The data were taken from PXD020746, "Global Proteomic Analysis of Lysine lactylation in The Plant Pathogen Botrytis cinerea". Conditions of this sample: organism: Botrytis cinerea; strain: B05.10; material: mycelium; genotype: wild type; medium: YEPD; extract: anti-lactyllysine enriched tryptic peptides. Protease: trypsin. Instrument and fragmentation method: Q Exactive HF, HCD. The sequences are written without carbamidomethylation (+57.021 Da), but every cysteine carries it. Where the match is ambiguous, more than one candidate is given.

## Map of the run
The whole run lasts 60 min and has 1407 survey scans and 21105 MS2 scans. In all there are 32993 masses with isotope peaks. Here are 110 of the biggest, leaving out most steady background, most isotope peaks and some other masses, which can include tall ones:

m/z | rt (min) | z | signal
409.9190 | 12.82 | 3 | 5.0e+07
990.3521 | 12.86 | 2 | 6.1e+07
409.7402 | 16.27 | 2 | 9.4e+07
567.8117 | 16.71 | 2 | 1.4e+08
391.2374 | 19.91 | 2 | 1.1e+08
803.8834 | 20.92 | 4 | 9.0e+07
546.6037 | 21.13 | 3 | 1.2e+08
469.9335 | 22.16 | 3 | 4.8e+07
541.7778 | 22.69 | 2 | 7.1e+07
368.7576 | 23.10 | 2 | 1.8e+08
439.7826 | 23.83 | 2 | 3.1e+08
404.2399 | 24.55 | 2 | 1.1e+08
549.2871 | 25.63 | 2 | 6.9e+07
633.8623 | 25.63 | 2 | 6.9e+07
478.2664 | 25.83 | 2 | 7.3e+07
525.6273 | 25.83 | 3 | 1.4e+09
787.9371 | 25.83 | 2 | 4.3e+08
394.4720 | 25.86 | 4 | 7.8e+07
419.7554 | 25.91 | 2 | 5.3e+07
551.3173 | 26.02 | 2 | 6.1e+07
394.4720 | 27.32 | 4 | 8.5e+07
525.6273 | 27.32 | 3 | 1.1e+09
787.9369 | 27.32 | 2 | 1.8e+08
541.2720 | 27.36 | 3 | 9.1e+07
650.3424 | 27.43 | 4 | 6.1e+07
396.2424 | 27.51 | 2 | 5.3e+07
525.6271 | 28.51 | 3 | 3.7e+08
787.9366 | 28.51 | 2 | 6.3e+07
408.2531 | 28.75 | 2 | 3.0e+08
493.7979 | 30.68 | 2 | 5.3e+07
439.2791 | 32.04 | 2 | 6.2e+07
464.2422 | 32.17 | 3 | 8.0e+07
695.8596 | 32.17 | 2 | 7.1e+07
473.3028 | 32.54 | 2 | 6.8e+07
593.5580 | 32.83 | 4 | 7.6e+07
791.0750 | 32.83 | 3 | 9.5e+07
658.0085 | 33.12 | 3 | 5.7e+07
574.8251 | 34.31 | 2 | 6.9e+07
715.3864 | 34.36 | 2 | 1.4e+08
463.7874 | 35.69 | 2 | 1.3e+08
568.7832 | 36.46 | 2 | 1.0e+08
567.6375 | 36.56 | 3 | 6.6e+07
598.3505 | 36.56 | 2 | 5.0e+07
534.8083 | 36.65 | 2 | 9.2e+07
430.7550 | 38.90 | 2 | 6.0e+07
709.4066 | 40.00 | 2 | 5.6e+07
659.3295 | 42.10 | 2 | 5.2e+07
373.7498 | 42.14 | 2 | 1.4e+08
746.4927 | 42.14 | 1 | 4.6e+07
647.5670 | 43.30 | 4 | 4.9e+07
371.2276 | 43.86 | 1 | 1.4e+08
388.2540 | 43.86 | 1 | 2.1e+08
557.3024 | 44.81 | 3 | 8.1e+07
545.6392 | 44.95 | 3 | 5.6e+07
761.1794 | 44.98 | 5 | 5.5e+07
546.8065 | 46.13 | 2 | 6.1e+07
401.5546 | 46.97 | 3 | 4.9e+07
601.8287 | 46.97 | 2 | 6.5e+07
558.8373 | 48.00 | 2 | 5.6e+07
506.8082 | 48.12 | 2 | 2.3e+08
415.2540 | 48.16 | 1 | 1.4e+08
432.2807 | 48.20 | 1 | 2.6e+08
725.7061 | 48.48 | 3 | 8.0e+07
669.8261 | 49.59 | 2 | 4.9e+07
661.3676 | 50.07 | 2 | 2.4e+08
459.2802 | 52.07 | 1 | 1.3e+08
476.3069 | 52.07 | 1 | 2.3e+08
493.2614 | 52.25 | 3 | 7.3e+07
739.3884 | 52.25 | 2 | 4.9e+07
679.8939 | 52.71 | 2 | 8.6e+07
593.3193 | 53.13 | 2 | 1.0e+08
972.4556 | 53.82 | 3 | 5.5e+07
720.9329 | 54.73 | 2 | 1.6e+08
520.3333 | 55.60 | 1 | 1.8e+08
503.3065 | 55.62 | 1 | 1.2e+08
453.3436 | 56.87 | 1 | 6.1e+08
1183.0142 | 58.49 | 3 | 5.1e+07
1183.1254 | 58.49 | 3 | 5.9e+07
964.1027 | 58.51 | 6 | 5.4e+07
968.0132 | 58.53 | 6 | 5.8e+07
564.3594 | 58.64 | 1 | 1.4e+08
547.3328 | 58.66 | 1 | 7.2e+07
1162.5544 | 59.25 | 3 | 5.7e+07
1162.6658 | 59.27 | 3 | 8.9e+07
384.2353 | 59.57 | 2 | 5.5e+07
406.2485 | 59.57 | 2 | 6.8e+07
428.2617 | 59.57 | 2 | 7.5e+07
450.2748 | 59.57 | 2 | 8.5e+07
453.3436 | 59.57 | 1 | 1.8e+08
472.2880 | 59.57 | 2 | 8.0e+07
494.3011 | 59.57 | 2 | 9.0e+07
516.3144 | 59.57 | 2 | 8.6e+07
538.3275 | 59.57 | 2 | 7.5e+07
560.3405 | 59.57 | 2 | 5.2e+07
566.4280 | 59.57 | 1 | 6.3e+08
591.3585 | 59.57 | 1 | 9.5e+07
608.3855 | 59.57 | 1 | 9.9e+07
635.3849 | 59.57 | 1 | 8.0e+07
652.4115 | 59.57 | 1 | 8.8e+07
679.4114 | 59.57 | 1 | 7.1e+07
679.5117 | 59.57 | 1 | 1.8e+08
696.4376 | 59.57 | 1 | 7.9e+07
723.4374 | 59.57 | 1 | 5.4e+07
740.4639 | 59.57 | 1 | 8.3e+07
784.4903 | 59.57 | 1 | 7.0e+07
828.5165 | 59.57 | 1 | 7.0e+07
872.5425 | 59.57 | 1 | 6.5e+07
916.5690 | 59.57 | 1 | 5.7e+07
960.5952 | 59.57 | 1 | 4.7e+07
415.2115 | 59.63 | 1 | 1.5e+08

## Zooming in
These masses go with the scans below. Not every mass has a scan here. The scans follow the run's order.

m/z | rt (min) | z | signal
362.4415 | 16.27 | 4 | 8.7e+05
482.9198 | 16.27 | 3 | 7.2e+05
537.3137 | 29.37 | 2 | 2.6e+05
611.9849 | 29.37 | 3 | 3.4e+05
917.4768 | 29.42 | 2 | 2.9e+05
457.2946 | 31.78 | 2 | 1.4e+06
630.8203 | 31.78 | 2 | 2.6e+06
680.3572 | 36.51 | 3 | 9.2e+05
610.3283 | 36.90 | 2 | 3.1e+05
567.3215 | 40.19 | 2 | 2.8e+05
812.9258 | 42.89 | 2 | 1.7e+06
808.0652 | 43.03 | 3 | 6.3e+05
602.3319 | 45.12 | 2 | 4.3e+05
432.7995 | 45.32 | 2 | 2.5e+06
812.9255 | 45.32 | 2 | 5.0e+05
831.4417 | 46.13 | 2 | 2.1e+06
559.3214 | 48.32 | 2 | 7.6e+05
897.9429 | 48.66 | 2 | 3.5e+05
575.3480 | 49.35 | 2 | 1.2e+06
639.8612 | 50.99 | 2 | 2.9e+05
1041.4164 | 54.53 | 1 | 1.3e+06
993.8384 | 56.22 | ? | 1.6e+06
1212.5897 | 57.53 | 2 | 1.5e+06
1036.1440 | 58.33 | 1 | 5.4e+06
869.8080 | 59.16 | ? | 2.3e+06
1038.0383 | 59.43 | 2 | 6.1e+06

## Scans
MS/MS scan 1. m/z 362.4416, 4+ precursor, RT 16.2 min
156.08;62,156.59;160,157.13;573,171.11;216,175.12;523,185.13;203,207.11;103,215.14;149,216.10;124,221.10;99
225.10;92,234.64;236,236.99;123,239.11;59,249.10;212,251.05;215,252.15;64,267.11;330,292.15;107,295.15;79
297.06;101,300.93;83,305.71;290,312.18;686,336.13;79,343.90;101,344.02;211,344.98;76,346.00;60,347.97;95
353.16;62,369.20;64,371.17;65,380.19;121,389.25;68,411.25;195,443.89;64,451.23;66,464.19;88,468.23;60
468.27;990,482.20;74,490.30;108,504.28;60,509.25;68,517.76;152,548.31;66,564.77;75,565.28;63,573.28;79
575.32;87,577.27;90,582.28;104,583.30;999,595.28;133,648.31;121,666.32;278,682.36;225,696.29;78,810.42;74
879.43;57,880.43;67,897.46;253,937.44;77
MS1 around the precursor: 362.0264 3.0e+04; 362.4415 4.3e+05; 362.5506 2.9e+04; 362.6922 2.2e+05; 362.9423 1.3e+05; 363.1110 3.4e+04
Hits: {"VALEHSQVDGVHR": "99%"}
Fragment annotation:
mz,ion
583.30,y5
468.27,y4
312.18,y2
157.13,int. AL-CO
175.12,y1
267.11,int. EH
897.46,y8
234.64,y4++
682.36,y6
171.11,b2
249.10,int. EH-H2O
185.13,int. AL
411.25,y3
156.59,y2++
517.76,y9++
216.10,int. SQ
380.19,int. LEH
292.15,y5++
582.28,y10++
225.10,int. HS
295.15,y2-NH3
573.28,y10-H2O++
810.42,y7
482.20,int. EHSQ
880.43,y8-NH3
451.23,int. ALEH
565.28,y5-H2O
353.16,int. HSQ
239.11,int. EH-CO

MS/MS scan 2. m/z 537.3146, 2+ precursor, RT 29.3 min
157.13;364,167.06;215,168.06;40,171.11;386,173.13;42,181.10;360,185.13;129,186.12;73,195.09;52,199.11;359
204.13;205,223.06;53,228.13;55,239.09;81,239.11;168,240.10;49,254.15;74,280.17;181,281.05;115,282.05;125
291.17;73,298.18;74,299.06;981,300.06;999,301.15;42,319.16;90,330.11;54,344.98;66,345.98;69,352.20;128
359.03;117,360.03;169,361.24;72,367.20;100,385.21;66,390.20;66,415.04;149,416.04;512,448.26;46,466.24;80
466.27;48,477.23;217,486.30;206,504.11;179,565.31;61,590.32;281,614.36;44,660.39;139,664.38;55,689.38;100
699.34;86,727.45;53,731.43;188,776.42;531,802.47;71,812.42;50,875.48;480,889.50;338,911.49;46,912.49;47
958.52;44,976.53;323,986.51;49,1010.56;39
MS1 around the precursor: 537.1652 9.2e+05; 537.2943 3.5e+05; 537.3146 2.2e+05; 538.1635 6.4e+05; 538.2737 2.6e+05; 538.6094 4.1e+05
Hits: {"AISAAGLEK(hib)K": "35%", "something unlisted": "65%"}
Fragment annotation:
mz,ion
157.13,a2
889.50,y8
731.43,y6
660.39,y5
185.13,b2
254.15,b3-H2O
361.24,y2
802.47,y7

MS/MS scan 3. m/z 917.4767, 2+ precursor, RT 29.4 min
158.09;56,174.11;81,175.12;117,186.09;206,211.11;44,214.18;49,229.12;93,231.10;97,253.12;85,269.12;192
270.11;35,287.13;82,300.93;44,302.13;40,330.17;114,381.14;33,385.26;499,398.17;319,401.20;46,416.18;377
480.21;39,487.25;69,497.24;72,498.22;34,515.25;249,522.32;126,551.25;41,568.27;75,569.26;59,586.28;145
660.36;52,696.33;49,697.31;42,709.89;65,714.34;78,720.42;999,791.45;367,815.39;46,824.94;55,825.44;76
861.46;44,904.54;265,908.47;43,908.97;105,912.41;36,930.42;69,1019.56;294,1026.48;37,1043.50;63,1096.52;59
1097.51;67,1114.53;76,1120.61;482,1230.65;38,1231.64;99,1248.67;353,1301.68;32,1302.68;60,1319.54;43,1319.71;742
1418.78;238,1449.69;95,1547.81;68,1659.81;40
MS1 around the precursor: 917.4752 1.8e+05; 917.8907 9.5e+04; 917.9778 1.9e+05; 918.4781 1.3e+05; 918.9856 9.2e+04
Hits: {"NATEVAQTDLAPTHPIR": "99%"}
Fragment annotation:
mz,ion
720.42,y6
1319.71,y12
385.26,y3
1120.61,y10
416.18,b4
791.45,y7
1248.67,y11
398.17,b4-H2O
1019.56,y9
904.54,y8
515.25,b5
1418.78,y13
186.09,b2
269.12,b3-H2O
586.28,b6
522.32,y4
175.12,y1
330.17,int. TEV
908.97,p-NH3++
1231.64,y11-NH3
231.10,int. TE
1449.69,b14
229.12,int. EV
287.13,b3
714.34,b7
825.44,y15++ M+1
1114.53,b11
568.27,b6-H2O
497.24,b5-H2O
487.25,a5
930.42,b9
1547.81,y14
1097.51,b11-NH3
709.89,y13++
1043.50,b10
1302.68,y12-NH3
1096.52,b11-H2O
569.26,b6-NH3
158.09,a2
824.94,y15++
660.36,y12++
696.33,b7-H2O
815.39,b8
401.20,int. ATEV
211.11,int. EV-H2O
908.47,p-H2O++
697.31,b7-NH3
302.13,int. ATE
1230.65,y11-H2O
1026.48,b10-NH3
912.41,b9-H2O
270.11,b3-NH3
498.22,b5-NH3

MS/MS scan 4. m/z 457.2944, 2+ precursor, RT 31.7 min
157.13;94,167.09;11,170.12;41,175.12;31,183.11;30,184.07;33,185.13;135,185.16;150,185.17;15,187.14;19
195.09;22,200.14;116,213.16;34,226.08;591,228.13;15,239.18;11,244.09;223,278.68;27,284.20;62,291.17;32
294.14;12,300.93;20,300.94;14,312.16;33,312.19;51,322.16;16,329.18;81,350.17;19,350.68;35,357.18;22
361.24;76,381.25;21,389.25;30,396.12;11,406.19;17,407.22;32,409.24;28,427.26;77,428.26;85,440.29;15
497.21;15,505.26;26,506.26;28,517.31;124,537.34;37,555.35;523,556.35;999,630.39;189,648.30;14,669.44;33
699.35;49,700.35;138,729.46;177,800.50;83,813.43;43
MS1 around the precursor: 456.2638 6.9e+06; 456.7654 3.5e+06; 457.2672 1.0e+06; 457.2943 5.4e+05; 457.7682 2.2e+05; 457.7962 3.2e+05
Hits: {"LAVLQK(hib)R": "90%"}
Fragment annotation:
mz,ion
630.39,y4
729.46,y5
185.13,b2
517.31,y3
157.13,a2
800.50,y6
284.20,b3
175.12,y1
389.25,y2

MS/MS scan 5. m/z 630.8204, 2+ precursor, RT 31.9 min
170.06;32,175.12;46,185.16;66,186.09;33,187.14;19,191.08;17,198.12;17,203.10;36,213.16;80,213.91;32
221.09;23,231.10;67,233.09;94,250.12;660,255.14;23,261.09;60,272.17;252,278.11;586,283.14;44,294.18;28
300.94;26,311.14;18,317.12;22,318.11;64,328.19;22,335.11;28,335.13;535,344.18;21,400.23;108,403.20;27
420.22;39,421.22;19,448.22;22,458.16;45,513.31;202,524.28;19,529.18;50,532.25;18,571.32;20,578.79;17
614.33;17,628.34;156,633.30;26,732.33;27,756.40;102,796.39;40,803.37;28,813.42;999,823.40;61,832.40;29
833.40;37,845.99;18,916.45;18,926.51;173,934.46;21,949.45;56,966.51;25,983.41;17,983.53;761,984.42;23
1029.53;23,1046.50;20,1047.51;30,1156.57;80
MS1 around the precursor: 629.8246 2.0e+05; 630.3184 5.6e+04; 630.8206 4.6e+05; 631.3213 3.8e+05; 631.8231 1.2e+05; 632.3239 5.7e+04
Hits: {"NYGIGQDIQPR": "99%"}
Fragment annotation:
mz,ion
813.42,y7
983.53,y9
250.12,a2
278.11,b2
335.13,b3
272.17,y2
513.31,y4
926.51,y8
628.34,y5
400.23,y3
756.40,y6
318.11,b3-NH3
261.09,b2-NH3
175.12,y1
796.39,y7-NH3
420.22,a4
186.09,int. GQ
633.30,b6
221.09,int. YG
255.14,y2-NH3
317.12,b3-H2O
448.22,b4

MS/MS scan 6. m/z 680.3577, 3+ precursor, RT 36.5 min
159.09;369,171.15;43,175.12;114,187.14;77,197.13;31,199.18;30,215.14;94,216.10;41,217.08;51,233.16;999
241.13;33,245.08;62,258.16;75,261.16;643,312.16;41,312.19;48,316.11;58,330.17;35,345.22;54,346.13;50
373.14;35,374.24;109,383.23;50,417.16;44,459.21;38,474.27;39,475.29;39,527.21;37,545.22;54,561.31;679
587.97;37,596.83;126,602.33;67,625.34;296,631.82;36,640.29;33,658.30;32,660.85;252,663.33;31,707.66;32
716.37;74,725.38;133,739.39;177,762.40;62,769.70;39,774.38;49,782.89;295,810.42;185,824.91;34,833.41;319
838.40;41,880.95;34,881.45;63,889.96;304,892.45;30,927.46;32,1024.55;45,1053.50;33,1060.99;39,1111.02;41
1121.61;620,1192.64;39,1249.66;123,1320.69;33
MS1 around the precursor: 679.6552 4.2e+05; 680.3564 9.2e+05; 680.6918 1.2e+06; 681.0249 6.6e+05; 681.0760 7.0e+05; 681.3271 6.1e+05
Hits: {"FILTDEAGAPK(hib)AHQEAVR": "90%"}
Fragment annotation:
mz,ion
233.16,a2
561.31,y9++
261.16,b2
1121.61,y9
833.41,y15++
889.96,y16++
625.34,y11++
782.89,y14++
660.85,y12++
810.42,y7
739.39,y6
725.38,y13++
596.83,y10++
1249.66,y11
175.12,y1
374.24,b3
215.14,int. LT
187.14,int. LT-CO
716.37,y13-H2O++
602.33,y5
881.45,y16-H2O++ M+1
245.08,int. DE
316.11,int. DEA
345.22,y3
217.08,int. TD
346.13,int. TDE
383.23,int. APK(hib)
312.19,int. PK(hib)
1024.55,y8
417.16,int. TDEA
312.16,int. LTD-H2O
475.29,b4
1192.64,y10
474.27,y4
459.21,int. LTDE
373.14,int. DEAG
330.17,int. LTD
880.95,y16-H2O++
1320.69,y12
197.13,int. LT-H2O

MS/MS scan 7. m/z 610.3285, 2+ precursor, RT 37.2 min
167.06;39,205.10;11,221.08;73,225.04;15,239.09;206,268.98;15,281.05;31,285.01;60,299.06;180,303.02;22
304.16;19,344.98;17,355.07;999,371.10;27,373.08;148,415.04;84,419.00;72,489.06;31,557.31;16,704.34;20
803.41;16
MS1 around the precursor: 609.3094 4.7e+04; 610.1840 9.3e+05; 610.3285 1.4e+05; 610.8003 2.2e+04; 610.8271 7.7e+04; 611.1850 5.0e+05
Hits: {"FGVLVM(ox)GPAGAGK": "90%"}
Fragment annotation:
mz,ion
704.34,y8
304.16,b3
803.41,y9
557.31,y7
205.10,b2

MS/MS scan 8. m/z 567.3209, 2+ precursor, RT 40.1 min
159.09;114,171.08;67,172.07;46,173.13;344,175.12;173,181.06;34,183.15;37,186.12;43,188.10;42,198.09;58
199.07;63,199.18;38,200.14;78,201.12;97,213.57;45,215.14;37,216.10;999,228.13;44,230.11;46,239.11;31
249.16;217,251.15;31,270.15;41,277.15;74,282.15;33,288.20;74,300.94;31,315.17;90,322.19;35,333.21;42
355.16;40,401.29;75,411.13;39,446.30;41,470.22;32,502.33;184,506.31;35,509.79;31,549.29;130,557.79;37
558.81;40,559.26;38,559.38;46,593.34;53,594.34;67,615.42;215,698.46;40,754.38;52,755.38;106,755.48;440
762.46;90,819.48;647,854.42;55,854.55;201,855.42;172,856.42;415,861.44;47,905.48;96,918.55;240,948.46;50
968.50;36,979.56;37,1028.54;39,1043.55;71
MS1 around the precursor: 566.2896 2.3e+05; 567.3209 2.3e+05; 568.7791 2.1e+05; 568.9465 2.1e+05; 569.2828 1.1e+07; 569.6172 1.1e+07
Hits: {"TNVGM(ox)LTILR": "98%"}
Fragment annotation:
mz,ion
216.10,b2
819.48,y7
755.48,y7-CH4SO
918.55,y8
615.42,y5
854.55,y8-CH4SO
502.33,y4
175.12,y1
762.46,y6
315.17,b3
401.29,y3
288.20,y2
199.07,b2-NH3
198.09,b2-H2O
188.10,a2
355.16,b4-NH3
698.46,y6-CH4SO
215.14,int. LT

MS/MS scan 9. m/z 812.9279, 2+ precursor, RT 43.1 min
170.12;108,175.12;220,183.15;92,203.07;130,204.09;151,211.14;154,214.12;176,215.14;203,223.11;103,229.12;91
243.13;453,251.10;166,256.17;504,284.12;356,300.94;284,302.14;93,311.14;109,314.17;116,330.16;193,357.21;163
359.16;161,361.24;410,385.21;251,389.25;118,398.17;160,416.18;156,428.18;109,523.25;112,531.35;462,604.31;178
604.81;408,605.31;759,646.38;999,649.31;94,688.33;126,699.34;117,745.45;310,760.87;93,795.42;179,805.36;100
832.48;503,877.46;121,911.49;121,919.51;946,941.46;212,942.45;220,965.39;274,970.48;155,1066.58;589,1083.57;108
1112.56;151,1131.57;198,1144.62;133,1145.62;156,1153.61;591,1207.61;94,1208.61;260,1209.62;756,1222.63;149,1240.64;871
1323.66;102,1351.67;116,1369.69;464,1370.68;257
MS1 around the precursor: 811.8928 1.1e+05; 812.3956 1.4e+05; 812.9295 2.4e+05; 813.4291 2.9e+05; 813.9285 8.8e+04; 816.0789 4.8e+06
Hits: {"AAIESSFSSVDGLK(hib)K": "70%", "AAIESSFSSVDGLKK(hib)": "15%"}
Fragment annotation for the leading candidate:
mz,ion
646.38,y5
919.51,y8
1240.64,y11
1153.61,y10
1066.58,y9
256.17,b3
832.48,y7
1369.69,y12
531.35,y4
243.13,int. IE
361.24,y2
284.12,int. SVD-H2O
745.45,y6
385.21,b4
215.14,int. IE-CO
330.16,int. IES
357.21,a4
359.16,int. SVDG
1222.63,y11-H2O
688.33,b7-H2O
314.17,int. AIE
1351.67,y12-H2O
302.14,int. SVD

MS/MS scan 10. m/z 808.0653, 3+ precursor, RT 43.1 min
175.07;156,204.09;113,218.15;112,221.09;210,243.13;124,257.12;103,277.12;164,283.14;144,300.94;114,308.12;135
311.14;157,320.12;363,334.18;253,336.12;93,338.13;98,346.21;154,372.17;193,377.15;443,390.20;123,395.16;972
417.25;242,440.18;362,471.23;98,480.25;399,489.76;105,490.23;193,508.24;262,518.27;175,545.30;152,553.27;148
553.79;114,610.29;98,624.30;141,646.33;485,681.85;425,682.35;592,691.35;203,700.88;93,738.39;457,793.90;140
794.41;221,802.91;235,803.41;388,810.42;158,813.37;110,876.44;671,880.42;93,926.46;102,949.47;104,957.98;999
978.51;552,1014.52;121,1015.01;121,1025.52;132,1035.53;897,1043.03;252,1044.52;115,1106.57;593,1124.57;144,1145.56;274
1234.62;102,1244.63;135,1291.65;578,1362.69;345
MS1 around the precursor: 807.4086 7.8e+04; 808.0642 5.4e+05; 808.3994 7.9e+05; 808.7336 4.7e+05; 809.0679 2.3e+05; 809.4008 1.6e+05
Hits: {"SSYGIYFEIAGQAGPAQHQAQAK": "99%"}
Fragment annotation:
mz,ion
957.98,y18++
395.16,b4
1035.53,y10
876.44,y17++
1106.57,y11
682.35,y14++ M+1
1291.65,y13
978.51,y9
646.33,y13++
738.39,y15++
377.15,b4-H2O
681.85,y14++
480.25,a5
803.41,y16++ M+1
320.12,b3-H2O
440.18,int. YFE
1362.69,y14
508.24,b5
334.18,int. YGI
1043.03,y20++
417.25,y4
802.91,y16++
794.41,y16-H2O++ M+1
221.09,int. YG
490.23,b5-H2O
518.27,y10++
277.12,int. FE
810.42,y7
311.14,int. YF
175.07,b2
346.21,y3
545.30,y5
553.27,int. IYFE
283.14,int. YF-CO
793.90,y16-H2O++
308.12,int. SYG
243.13,int. EI
390.20,int. FEI
1014.52,y19++
553.79,y11++
218.15,y2
489.76,y9++
949.47,y18-NH3++
257.12,int. AGQ
338.13,b3

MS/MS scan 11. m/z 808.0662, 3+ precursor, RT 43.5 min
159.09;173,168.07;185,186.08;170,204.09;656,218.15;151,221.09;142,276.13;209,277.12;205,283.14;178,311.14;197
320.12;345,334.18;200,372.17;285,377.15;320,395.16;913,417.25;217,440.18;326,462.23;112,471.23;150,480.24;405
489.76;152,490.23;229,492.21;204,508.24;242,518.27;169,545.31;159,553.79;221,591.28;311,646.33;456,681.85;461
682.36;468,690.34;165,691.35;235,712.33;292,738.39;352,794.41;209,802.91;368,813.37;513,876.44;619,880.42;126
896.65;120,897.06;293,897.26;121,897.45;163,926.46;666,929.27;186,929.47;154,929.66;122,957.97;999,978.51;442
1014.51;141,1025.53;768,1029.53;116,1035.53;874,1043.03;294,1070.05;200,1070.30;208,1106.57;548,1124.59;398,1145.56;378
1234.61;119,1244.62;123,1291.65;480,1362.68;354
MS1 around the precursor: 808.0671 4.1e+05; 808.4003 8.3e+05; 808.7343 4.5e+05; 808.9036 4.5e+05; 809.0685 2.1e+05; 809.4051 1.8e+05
Same precursor as scan 10 and at about the same time. Shared peaks include that scan's y14, y14++, y15++, y16++, y17++, y18++, y19++ and y20++.
Hits: {"SSYGIYFEIAGQAGPAQHQAQAK": "99%"}
Fragment annotation:
mz,ion
957.97,y18++
395.16,b4
1035.53,y10
876.44,y17++
1106.57,y11
1291.65,y13
682.36,y6
681.85,y14++
646.33,y13++
978.51,y9
480.24,a5
802.91,y16++
1362.68,y14
738.39,y15++
320.12,b3-H2O
440.18,int. YFE
377.15,b4-H2O
1043.03,y20++
508.24,b5
490.23,b5-H2O
553.79,y11++
417.25,y4
277.12,int. FE
334.18,int. YGI
311.14,int. YF
283.14,int. YF-CO
518.27,y10++
545.31,y5
489.76,y9++
218.15,y2
221.09,int. YG
1014.51,y19++

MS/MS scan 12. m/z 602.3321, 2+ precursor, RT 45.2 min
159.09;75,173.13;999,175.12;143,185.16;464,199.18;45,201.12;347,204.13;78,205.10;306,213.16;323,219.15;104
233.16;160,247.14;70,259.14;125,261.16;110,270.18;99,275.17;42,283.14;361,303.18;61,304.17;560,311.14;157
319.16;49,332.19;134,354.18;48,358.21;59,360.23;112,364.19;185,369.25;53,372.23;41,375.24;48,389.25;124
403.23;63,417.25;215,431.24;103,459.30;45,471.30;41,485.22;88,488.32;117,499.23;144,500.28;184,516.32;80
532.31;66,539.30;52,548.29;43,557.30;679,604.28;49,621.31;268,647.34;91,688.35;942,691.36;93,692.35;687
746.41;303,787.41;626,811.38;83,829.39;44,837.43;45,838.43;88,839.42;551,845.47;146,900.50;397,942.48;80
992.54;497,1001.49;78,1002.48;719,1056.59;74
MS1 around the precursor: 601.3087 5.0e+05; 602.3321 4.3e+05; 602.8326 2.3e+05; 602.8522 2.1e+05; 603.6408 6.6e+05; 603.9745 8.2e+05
Compared with scan 7, this peptide measures about 15.99 Da lighter. The peaks in common include that scan's b2, b3 and y7. Moved by the same mass: scan 7's y8 to 688.35, y9 to 787.41.
Hits: {"FGVLVMGPAGAGK": "99%"}
Fragment annotation:
mz,ion
688.35,y8
557.30,y7
787.41,y9
304.17,b3
900.50,y10
205.10,b2
417.25,b4
500.28,y6
332.19,y4
389.25,a4
488.32,a5
270.18,int. GVL
516.32,b5
204.13,y2
1056.59,y12
403.23,y5
369.25,int. GVLV
354.18,int. PAGAG
275.17,y3

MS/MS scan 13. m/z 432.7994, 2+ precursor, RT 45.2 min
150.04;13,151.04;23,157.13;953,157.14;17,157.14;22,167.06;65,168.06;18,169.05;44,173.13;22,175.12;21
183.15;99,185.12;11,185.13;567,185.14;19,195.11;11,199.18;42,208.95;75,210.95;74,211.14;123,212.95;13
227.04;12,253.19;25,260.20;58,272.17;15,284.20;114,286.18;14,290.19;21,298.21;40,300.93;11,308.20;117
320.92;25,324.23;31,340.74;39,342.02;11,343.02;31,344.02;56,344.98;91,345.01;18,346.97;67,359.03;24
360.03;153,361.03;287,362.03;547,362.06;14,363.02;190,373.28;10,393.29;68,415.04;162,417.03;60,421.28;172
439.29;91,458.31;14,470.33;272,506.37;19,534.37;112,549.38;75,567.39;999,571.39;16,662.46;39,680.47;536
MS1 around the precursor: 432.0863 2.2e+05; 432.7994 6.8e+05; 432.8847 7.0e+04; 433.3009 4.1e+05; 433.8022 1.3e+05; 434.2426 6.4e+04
Hits: {"AILPPIIK": "80%", "something unlisted": "20%"}
Fragment annotation:
mz,ion
567.39,y5
157.13,a2
185.13,b2
680.47,y6
470.33,y4
421.28,int. ILPP
211.14,int. LP
308.20,int. LPP
284.20,y5++
183.15,int. LP-CO
260.20,y2
298.21,b3
340.74,y6++
324.23,int. ILP
195.11,int. PP
373.28,y3

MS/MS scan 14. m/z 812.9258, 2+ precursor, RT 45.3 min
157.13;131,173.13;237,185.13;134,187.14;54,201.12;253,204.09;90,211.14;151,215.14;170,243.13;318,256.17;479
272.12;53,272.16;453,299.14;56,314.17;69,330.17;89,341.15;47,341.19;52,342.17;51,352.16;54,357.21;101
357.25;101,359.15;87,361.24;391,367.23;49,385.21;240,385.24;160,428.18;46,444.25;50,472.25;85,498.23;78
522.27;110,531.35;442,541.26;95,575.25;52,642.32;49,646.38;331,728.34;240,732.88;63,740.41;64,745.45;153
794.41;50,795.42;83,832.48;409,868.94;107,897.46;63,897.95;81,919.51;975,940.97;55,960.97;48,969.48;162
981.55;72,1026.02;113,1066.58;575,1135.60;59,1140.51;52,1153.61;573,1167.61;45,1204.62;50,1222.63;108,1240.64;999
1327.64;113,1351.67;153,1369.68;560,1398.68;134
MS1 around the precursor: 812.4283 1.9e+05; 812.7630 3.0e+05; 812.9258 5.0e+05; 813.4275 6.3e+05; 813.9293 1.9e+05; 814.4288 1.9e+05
Hits: {"AAIESSFSSVDGLKK(hib)": "55%", "AAIESSFSSVDGLK(hib)K": "35%"}
Fragment annotation for the leading candidate:
mz,ion
1240.64,y11
919.51,y8
1066.58,y9
1153.61,y10
1369.68,y12
256.17,b3
531.35,y4
832.48,y7
361.24,y2
646.38,y5
243.13,int. IE
385.21,b4
215.14,y1-H2O
745.45,y6
1351.67,y12-H2O
185.13,int. AI
157.13,int. AI-CO
1222.63,y11-H2O
357.21,a4
541.26,b6-H2O
330.17,int. IES
472.25,b5
314.17,int. AIE
732.88,y13-H2O++
1135.60,y10-H2O
272.12,int. VDG
444.25,a5

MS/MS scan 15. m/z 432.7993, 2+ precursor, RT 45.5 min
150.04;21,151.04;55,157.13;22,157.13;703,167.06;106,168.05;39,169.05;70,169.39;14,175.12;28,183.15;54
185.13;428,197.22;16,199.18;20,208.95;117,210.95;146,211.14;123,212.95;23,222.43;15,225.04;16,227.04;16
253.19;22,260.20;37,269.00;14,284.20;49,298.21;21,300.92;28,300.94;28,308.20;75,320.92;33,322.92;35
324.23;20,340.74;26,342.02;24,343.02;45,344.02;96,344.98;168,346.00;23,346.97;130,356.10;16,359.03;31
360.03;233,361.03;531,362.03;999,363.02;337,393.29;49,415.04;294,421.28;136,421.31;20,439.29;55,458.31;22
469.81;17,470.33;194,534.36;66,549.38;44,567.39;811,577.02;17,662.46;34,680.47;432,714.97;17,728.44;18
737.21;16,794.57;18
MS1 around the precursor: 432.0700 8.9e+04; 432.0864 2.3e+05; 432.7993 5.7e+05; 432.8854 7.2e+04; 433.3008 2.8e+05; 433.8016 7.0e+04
Hits: {"AILPPIIK": "50%", "something unlisted": "50%"}
Fragment annotation:
mz,ion
567.39,y5
157.13,a2
680.47,y6
185.13,b2
470.33,y4
421.28,int. ILPP
308.20,int. LPP
284.20,y5++
260.20,y2
340.74,y6++
298.21,b3
324.23,int. ILP

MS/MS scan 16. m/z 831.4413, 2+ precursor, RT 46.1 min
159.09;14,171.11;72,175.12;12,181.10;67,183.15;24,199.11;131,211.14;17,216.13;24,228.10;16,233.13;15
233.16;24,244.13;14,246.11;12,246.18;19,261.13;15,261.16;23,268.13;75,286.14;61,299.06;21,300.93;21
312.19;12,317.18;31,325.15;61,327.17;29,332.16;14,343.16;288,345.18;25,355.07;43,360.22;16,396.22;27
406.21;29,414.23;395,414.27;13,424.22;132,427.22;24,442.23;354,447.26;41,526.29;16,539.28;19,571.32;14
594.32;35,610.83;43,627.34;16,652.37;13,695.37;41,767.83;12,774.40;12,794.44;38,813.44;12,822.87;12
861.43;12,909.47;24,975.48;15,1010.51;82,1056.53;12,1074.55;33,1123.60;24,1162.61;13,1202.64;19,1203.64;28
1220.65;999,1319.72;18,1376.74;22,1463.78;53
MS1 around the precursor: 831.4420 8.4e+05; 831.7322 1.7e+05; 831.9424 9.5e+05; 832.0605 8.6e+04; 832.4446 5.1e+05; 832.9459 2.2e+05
Hits: {"PTSGVPITDVTFSNVK": "99%"}
Fragment annotation:
mz,ion
1220.65,y11
414.23,a5
442.23,b5
343.16,b4
424.22,b5-H2O
199.11,b2
1010.51,y9
268.13,b3-H2O
171.11,a2
181.10,b2-H2O
325.15,b4-H2O
286.14,b3
1463.78,y14
610.83,y11++
695.37,y6
447.26,y4
794.44,y7
594.32,y5
345.18,int. TSGV
909.47,y8
1123.60,y10
427.22,int. PITD
183.15,int. PI-CO
1376.74,y13
539.28,b6
1202.64,y11-H2O
246.18,y2
1319.72,y12
211.14,int. PI
526.29,int. PITDV
228.10,int. TSG-H2O
360.22,y3
627.34,int. PITDVT
244.13,int. SGV
652.37,b7
774.40,y15-NH3++
246.11,int. TSG
312.19,int. PIT

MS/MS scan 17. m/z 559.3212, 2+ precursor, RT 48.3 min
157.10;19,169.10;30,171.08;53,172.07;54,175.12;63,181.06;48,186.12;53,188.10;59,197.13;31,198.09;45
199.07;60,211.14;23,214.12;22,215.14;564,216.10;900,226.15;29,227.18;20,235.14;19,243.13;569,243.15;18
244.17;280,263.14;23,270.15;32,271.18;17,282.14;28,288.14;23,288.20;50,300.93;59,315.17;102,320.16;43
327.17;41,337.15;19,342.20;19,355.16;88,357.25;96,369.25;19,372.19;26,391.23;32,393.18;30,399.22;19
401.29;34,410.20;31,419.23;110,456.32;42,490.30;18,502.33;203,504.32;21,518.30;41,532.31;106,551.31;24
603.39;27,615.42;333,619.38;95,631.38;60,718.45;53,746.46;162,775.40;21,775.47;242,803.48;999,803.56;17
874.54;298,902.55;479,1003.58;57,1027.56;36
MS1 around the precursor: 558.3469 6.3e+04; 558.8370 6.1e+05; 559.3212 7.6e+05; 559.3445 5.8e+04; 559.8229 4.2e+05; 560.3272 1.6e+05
Compared with scan 8, the neutral mass is about 16.00 Da lighter. Recurring here: that scan's b2, b3, y1, y2, y3, y4 and y5. Moved by the same mass: scan 8's y6 to 746.46, y7 to 803.48, y8 to 902.55.
Hits: {"TNVGMLTILR": "98%"}
Fragment annotation:
mz,ion
803.48,y7
216.10,b2
215.14,int. LT
902.55,y8
615.42,y5
502.33,y4
746.46,y6
315.17,b3
355.16,b4-NH3
175.12,y1
199.07,b2-NH3
188.10,a2
186.12,int. NV-CO
288.20,y2
198.09,b2-H2O
401.29,y3
197.13,int. LT-H2O
372.19,b4
288.14,int. VGM
214.12,int. NV
227.18,int. IL
157.10,int. VG
271.18,y2-NH3
Another precursor seems to contribute: LEVGVYVLPK (2+, m/z 558.84): b2 243.13, y2 244.17, b3 342.20, y3 357.25, b4 399.22, y4 456.32, y5 619.38, y6 718.45, y7 775.47, y8 874.54, y9 1003.58

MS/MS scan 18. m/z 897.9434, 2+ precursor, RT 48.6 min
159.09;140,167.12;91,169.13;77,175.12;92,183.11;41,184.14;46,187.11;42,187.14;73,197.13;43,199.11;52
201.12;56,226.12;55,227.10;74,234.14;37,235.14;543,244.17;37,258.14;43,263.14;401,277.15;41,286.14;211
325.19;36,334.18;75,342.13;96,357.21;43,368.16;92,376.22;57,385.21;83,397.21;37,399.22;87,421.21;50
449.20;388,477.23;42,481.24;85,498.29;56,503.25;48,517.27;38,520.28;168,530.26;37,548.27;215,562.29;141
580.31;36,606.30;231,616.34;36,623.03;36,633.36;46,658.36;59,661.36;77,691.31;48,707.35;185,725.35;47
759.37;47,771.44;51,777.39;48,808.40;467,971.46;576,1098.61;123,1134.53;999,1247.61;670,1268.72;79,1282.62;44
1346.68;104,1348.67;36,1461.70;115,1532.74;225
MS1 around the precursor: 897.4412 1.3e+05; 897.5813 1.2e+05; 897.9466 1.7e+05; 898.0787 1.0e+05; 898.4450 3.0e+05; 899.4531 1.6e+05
Hits: {"YVADVIYYTTGCK(hib)R": "90%"}
Fragment annotation:
mz,ion
1134.53,y8
1247.61,y9
971.46,y7
235.14,a2
808.40,y6
263.14,b2
449.20,b4
606.30,y4
1532.74,y12
548.27,b5
286.14,int. VAD
707.35,y5
520.28,a5
1461.70,y11
1346.68,y10
175.12,y1
399.22,int. ADVI
385.21,int. VADV
661.36,b6
334.18,b3
376.22,int. VIY
421.21,a4
633.36,a6
477.23,y7-H2O++
277.15,int. IY
530.26,b5-H2O

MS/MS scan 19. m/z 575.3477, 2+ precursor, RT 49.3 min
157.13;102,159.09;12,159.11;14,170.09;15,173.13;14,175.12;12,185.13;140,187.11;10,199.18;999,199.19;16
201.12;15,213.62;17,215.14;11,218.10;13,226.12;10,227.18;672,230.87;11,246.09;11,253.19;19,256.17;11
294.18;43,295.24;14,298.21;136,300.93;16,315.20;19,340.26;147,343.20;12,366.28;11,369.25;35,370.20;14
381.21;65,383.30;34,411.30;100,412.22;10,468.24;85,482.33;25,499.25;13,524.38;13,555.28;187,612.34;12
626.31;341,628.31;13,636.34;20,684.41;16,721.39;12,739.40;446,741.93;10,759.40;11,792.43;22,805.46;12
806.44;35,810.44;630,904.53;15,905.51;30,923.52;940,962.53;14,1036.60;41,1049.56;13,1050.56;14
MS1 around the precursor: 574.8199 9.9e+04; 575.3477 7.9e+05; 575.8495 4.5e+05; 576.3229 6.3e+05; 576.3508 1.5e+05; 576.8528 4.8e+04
Hits: {"LIIALASSSFK": "99%"}
Fragment annotation:
mz,ion
199.18,a2
923.52,y9
227.18,b2
810.44,y8
739.40,y7
626.31,y6
555.28,y5
340.26,b3
185.13,int. IA
298.21,int. IIA
157.13,int. IA-CO
411.30,b4
468.24,y4
381.21,y3
294.18,y2
1036.60,y10
369.25,int. IALA
383.30,a4
905.51,y9-H2O
792.43,y8-H2O
370.20,y7++
524.38,b5
721.39,y7-H2O
343.20,int. ALAS
256.17,int. ALA

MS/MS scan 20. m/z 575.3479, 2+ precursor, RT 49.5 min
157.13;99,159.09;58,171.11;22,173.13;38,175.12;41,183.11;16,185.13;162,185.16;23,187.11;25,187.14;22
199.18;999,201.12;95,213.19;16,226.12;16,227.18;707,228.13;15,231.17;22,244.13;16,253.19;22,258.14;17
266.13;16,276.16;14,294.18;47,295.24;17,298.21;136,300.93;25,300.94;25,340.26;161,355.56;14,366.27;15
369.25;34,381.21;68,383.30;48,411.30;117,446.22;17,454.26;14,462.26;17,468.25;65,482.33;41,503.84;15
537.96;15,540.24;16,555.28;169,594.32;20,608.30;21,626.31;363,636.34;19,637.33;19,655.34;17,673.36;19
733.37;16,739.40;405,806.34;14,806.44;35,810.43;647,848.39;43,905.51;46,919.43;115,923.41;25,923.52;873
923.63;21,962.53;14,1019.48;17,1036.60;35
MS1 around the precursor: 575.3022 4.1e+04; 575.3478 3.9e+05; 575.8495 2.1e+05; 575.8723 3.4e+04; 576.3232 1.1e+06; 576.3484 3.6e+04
Same precursor as scan 19 and at about the same time. Recurring here: scan 19's y3, y4, y5, y6, y7, y8, y9 and y10.
Hits: {"LIIALASSSFK": "99%"}
Fragment annotation:
mz,ion
199.18,a2
923.52,y9
227.18,b2
810.43,y8
739.40,y7
626.31,y6
555.28,y5
185.13,int. IA
340.26,b3
298.21,int. IIA
411.30,b4
157.13,int. IA-CO
381.21,y3
468.25,y4
383.30,a4
294.18,y2
905.51,y9-H2O
1036.60,y10
369.25,int. IALA
608.30,y6-H2O
462.26,y9++

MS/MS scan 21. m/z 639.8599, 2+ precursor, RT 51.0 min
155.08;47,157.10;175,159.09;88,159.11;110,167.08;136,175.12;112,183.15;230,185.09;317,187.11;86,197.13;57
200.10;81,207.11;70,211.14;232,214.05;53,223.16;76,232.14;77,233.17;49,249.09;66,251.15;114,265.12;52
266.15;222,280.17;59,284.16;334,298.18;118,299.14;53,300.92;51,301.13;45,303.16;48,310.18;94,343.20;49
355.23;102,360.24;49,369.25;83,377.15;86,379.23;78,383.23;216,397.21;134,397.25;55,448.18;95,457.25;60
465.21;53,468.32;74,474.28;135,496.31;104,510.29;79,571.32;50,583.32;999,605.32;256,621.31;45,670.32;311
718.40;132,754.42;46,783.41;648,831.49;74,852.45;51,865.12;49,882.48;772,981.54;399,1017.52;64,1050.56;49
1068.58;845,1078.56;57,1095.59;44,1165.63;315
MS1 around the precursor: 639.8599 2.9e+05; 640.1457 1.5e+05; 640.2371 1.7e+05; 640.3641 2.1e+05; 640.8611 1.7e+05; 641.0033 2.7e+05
Hits: {"IPSVVLCLSYK": "99%"}
Fragment annotation:
mz,ion
583.32,y10++
1068.58,y9
882.48,y7
783.41,y6
981.54,y8
284.16,int. PSV
185.09,int. PS
1165.63,y10
670.32,y5
211.14,b2
183.15,a2
266.15,int. PSV-H2O
383.23,int. PSVV
157.10,int. PS-CO
167.08,int. PS-H2O
397.21,y3
298.18,b3
159.11,int. SV-CO
496.31,b5
310.18,y2
187.11,int. SV
369.25,a4
510.29,y4
379.23,b4-H2O
468.32,a5
280.17,b3-H2O
397.25,b4
1050.56,y9-H2O

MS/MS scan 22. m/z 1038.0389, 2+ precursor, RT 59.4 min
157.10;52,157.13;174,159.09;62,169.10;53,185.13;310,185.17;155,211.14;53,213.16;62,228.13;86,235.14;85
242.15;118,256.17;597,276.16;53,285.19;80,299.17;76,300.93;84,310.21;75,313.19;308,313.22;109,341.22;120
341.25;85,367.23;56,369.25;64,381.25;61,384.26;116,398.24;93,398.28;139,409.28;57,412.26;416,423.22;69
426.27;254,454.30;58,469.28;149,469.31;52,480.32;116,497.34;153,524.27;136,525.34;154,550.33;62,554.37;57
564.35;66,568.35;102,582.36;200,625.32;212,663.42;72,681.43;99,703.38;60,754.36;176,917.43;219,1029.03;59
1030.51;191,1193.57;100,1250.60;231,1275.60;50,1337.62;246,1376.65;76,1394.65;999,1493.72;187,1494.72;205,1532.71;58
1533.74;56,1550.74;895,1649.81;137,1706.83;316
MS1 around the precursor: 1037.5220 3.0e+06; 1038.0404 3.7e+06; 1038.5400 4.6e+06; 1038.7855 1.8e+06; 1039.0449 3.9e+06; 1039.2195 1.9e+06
Hits: {"AIALGVGVGSGYLYETTFEK": "99%"}
Fragment annotation:
mz,ion
1394.65,y12
1550.74,y14
256.17,b3
1706.83,y16
185.13,b2
313.19,int. GVGV
426.27,b5
1337.62,y11
1250.60,y10
917.43,y7
625.32,y5
1494.72,y13 M+1
582.36,b7
1030.51,y8
1493.72,y13
754.36,y6
157.13,a2
525.34,b6
497.34,a6
398.28,a5
1649.81,y15
524.27,y4
341.22,int. ALGV
242.15,int. ALG
1193.57,y9
681.43,b8
341.25,a4
663.42,b8-H2O
423.22,y3
564.35,b7-H2O
369.25,b4
1029.03,p-H2O++
554.37,a7
276.16,y2
157.10,int. GV

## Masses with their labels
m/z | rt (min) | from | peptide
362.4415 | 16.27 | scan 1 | VALEHSQVDGVHR
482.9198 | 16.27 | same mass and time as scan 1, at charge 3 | VALEHSQVDGVHR
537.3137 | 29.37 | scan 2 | AISAAGLEK(hib)K (only a guess)
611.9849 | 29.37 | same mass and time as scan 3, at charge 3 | NATEVAQTDLAPTHPIR
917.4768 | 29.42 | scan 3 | NATEVAQTDLAPTHPIR
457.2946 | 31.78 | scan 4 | LAVLQK(hib)R
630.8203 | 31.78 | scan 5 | NYGIGQDIQPR
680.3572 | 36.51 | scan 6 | FILTDEAGAPK(hib)AHQEAVR
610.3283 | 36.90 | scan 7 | FGVLVM(ox)GPAGAGK
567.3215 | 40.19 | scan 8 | TNVGM(ox)LTILR
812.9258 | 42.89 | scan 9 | AAIESSFSSVDGLK(hib)K (site uncertain)
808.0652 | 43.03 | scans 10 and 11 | SSYGIYFEIAGQAGPAQHQAQAK
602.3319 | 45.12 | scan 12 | FGVLVMGPAGAGK
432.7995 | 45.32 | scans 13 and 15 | AILPPIIK (uncertain)
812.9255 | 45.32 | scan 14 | AAIESSFSSVDGLKK(hib) (site uncertain)
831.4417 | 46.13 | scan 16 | PTSGVPITDVTFSNVK
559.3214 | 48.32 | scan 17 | TNVGMLTILR
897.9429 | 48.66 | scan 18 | YVADVIYYTTGCK(hib)R
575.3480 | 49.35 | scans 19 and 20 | LIIALASSSFK
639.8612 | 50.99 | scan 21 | IPSVVLCLSYK
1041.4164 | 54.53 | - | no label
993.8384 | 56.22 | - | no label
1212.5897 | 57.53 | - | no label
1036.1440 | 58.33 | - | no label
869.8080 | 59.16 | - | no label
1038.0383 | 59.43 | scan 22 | AIALGVGVGSGYLYETTFEK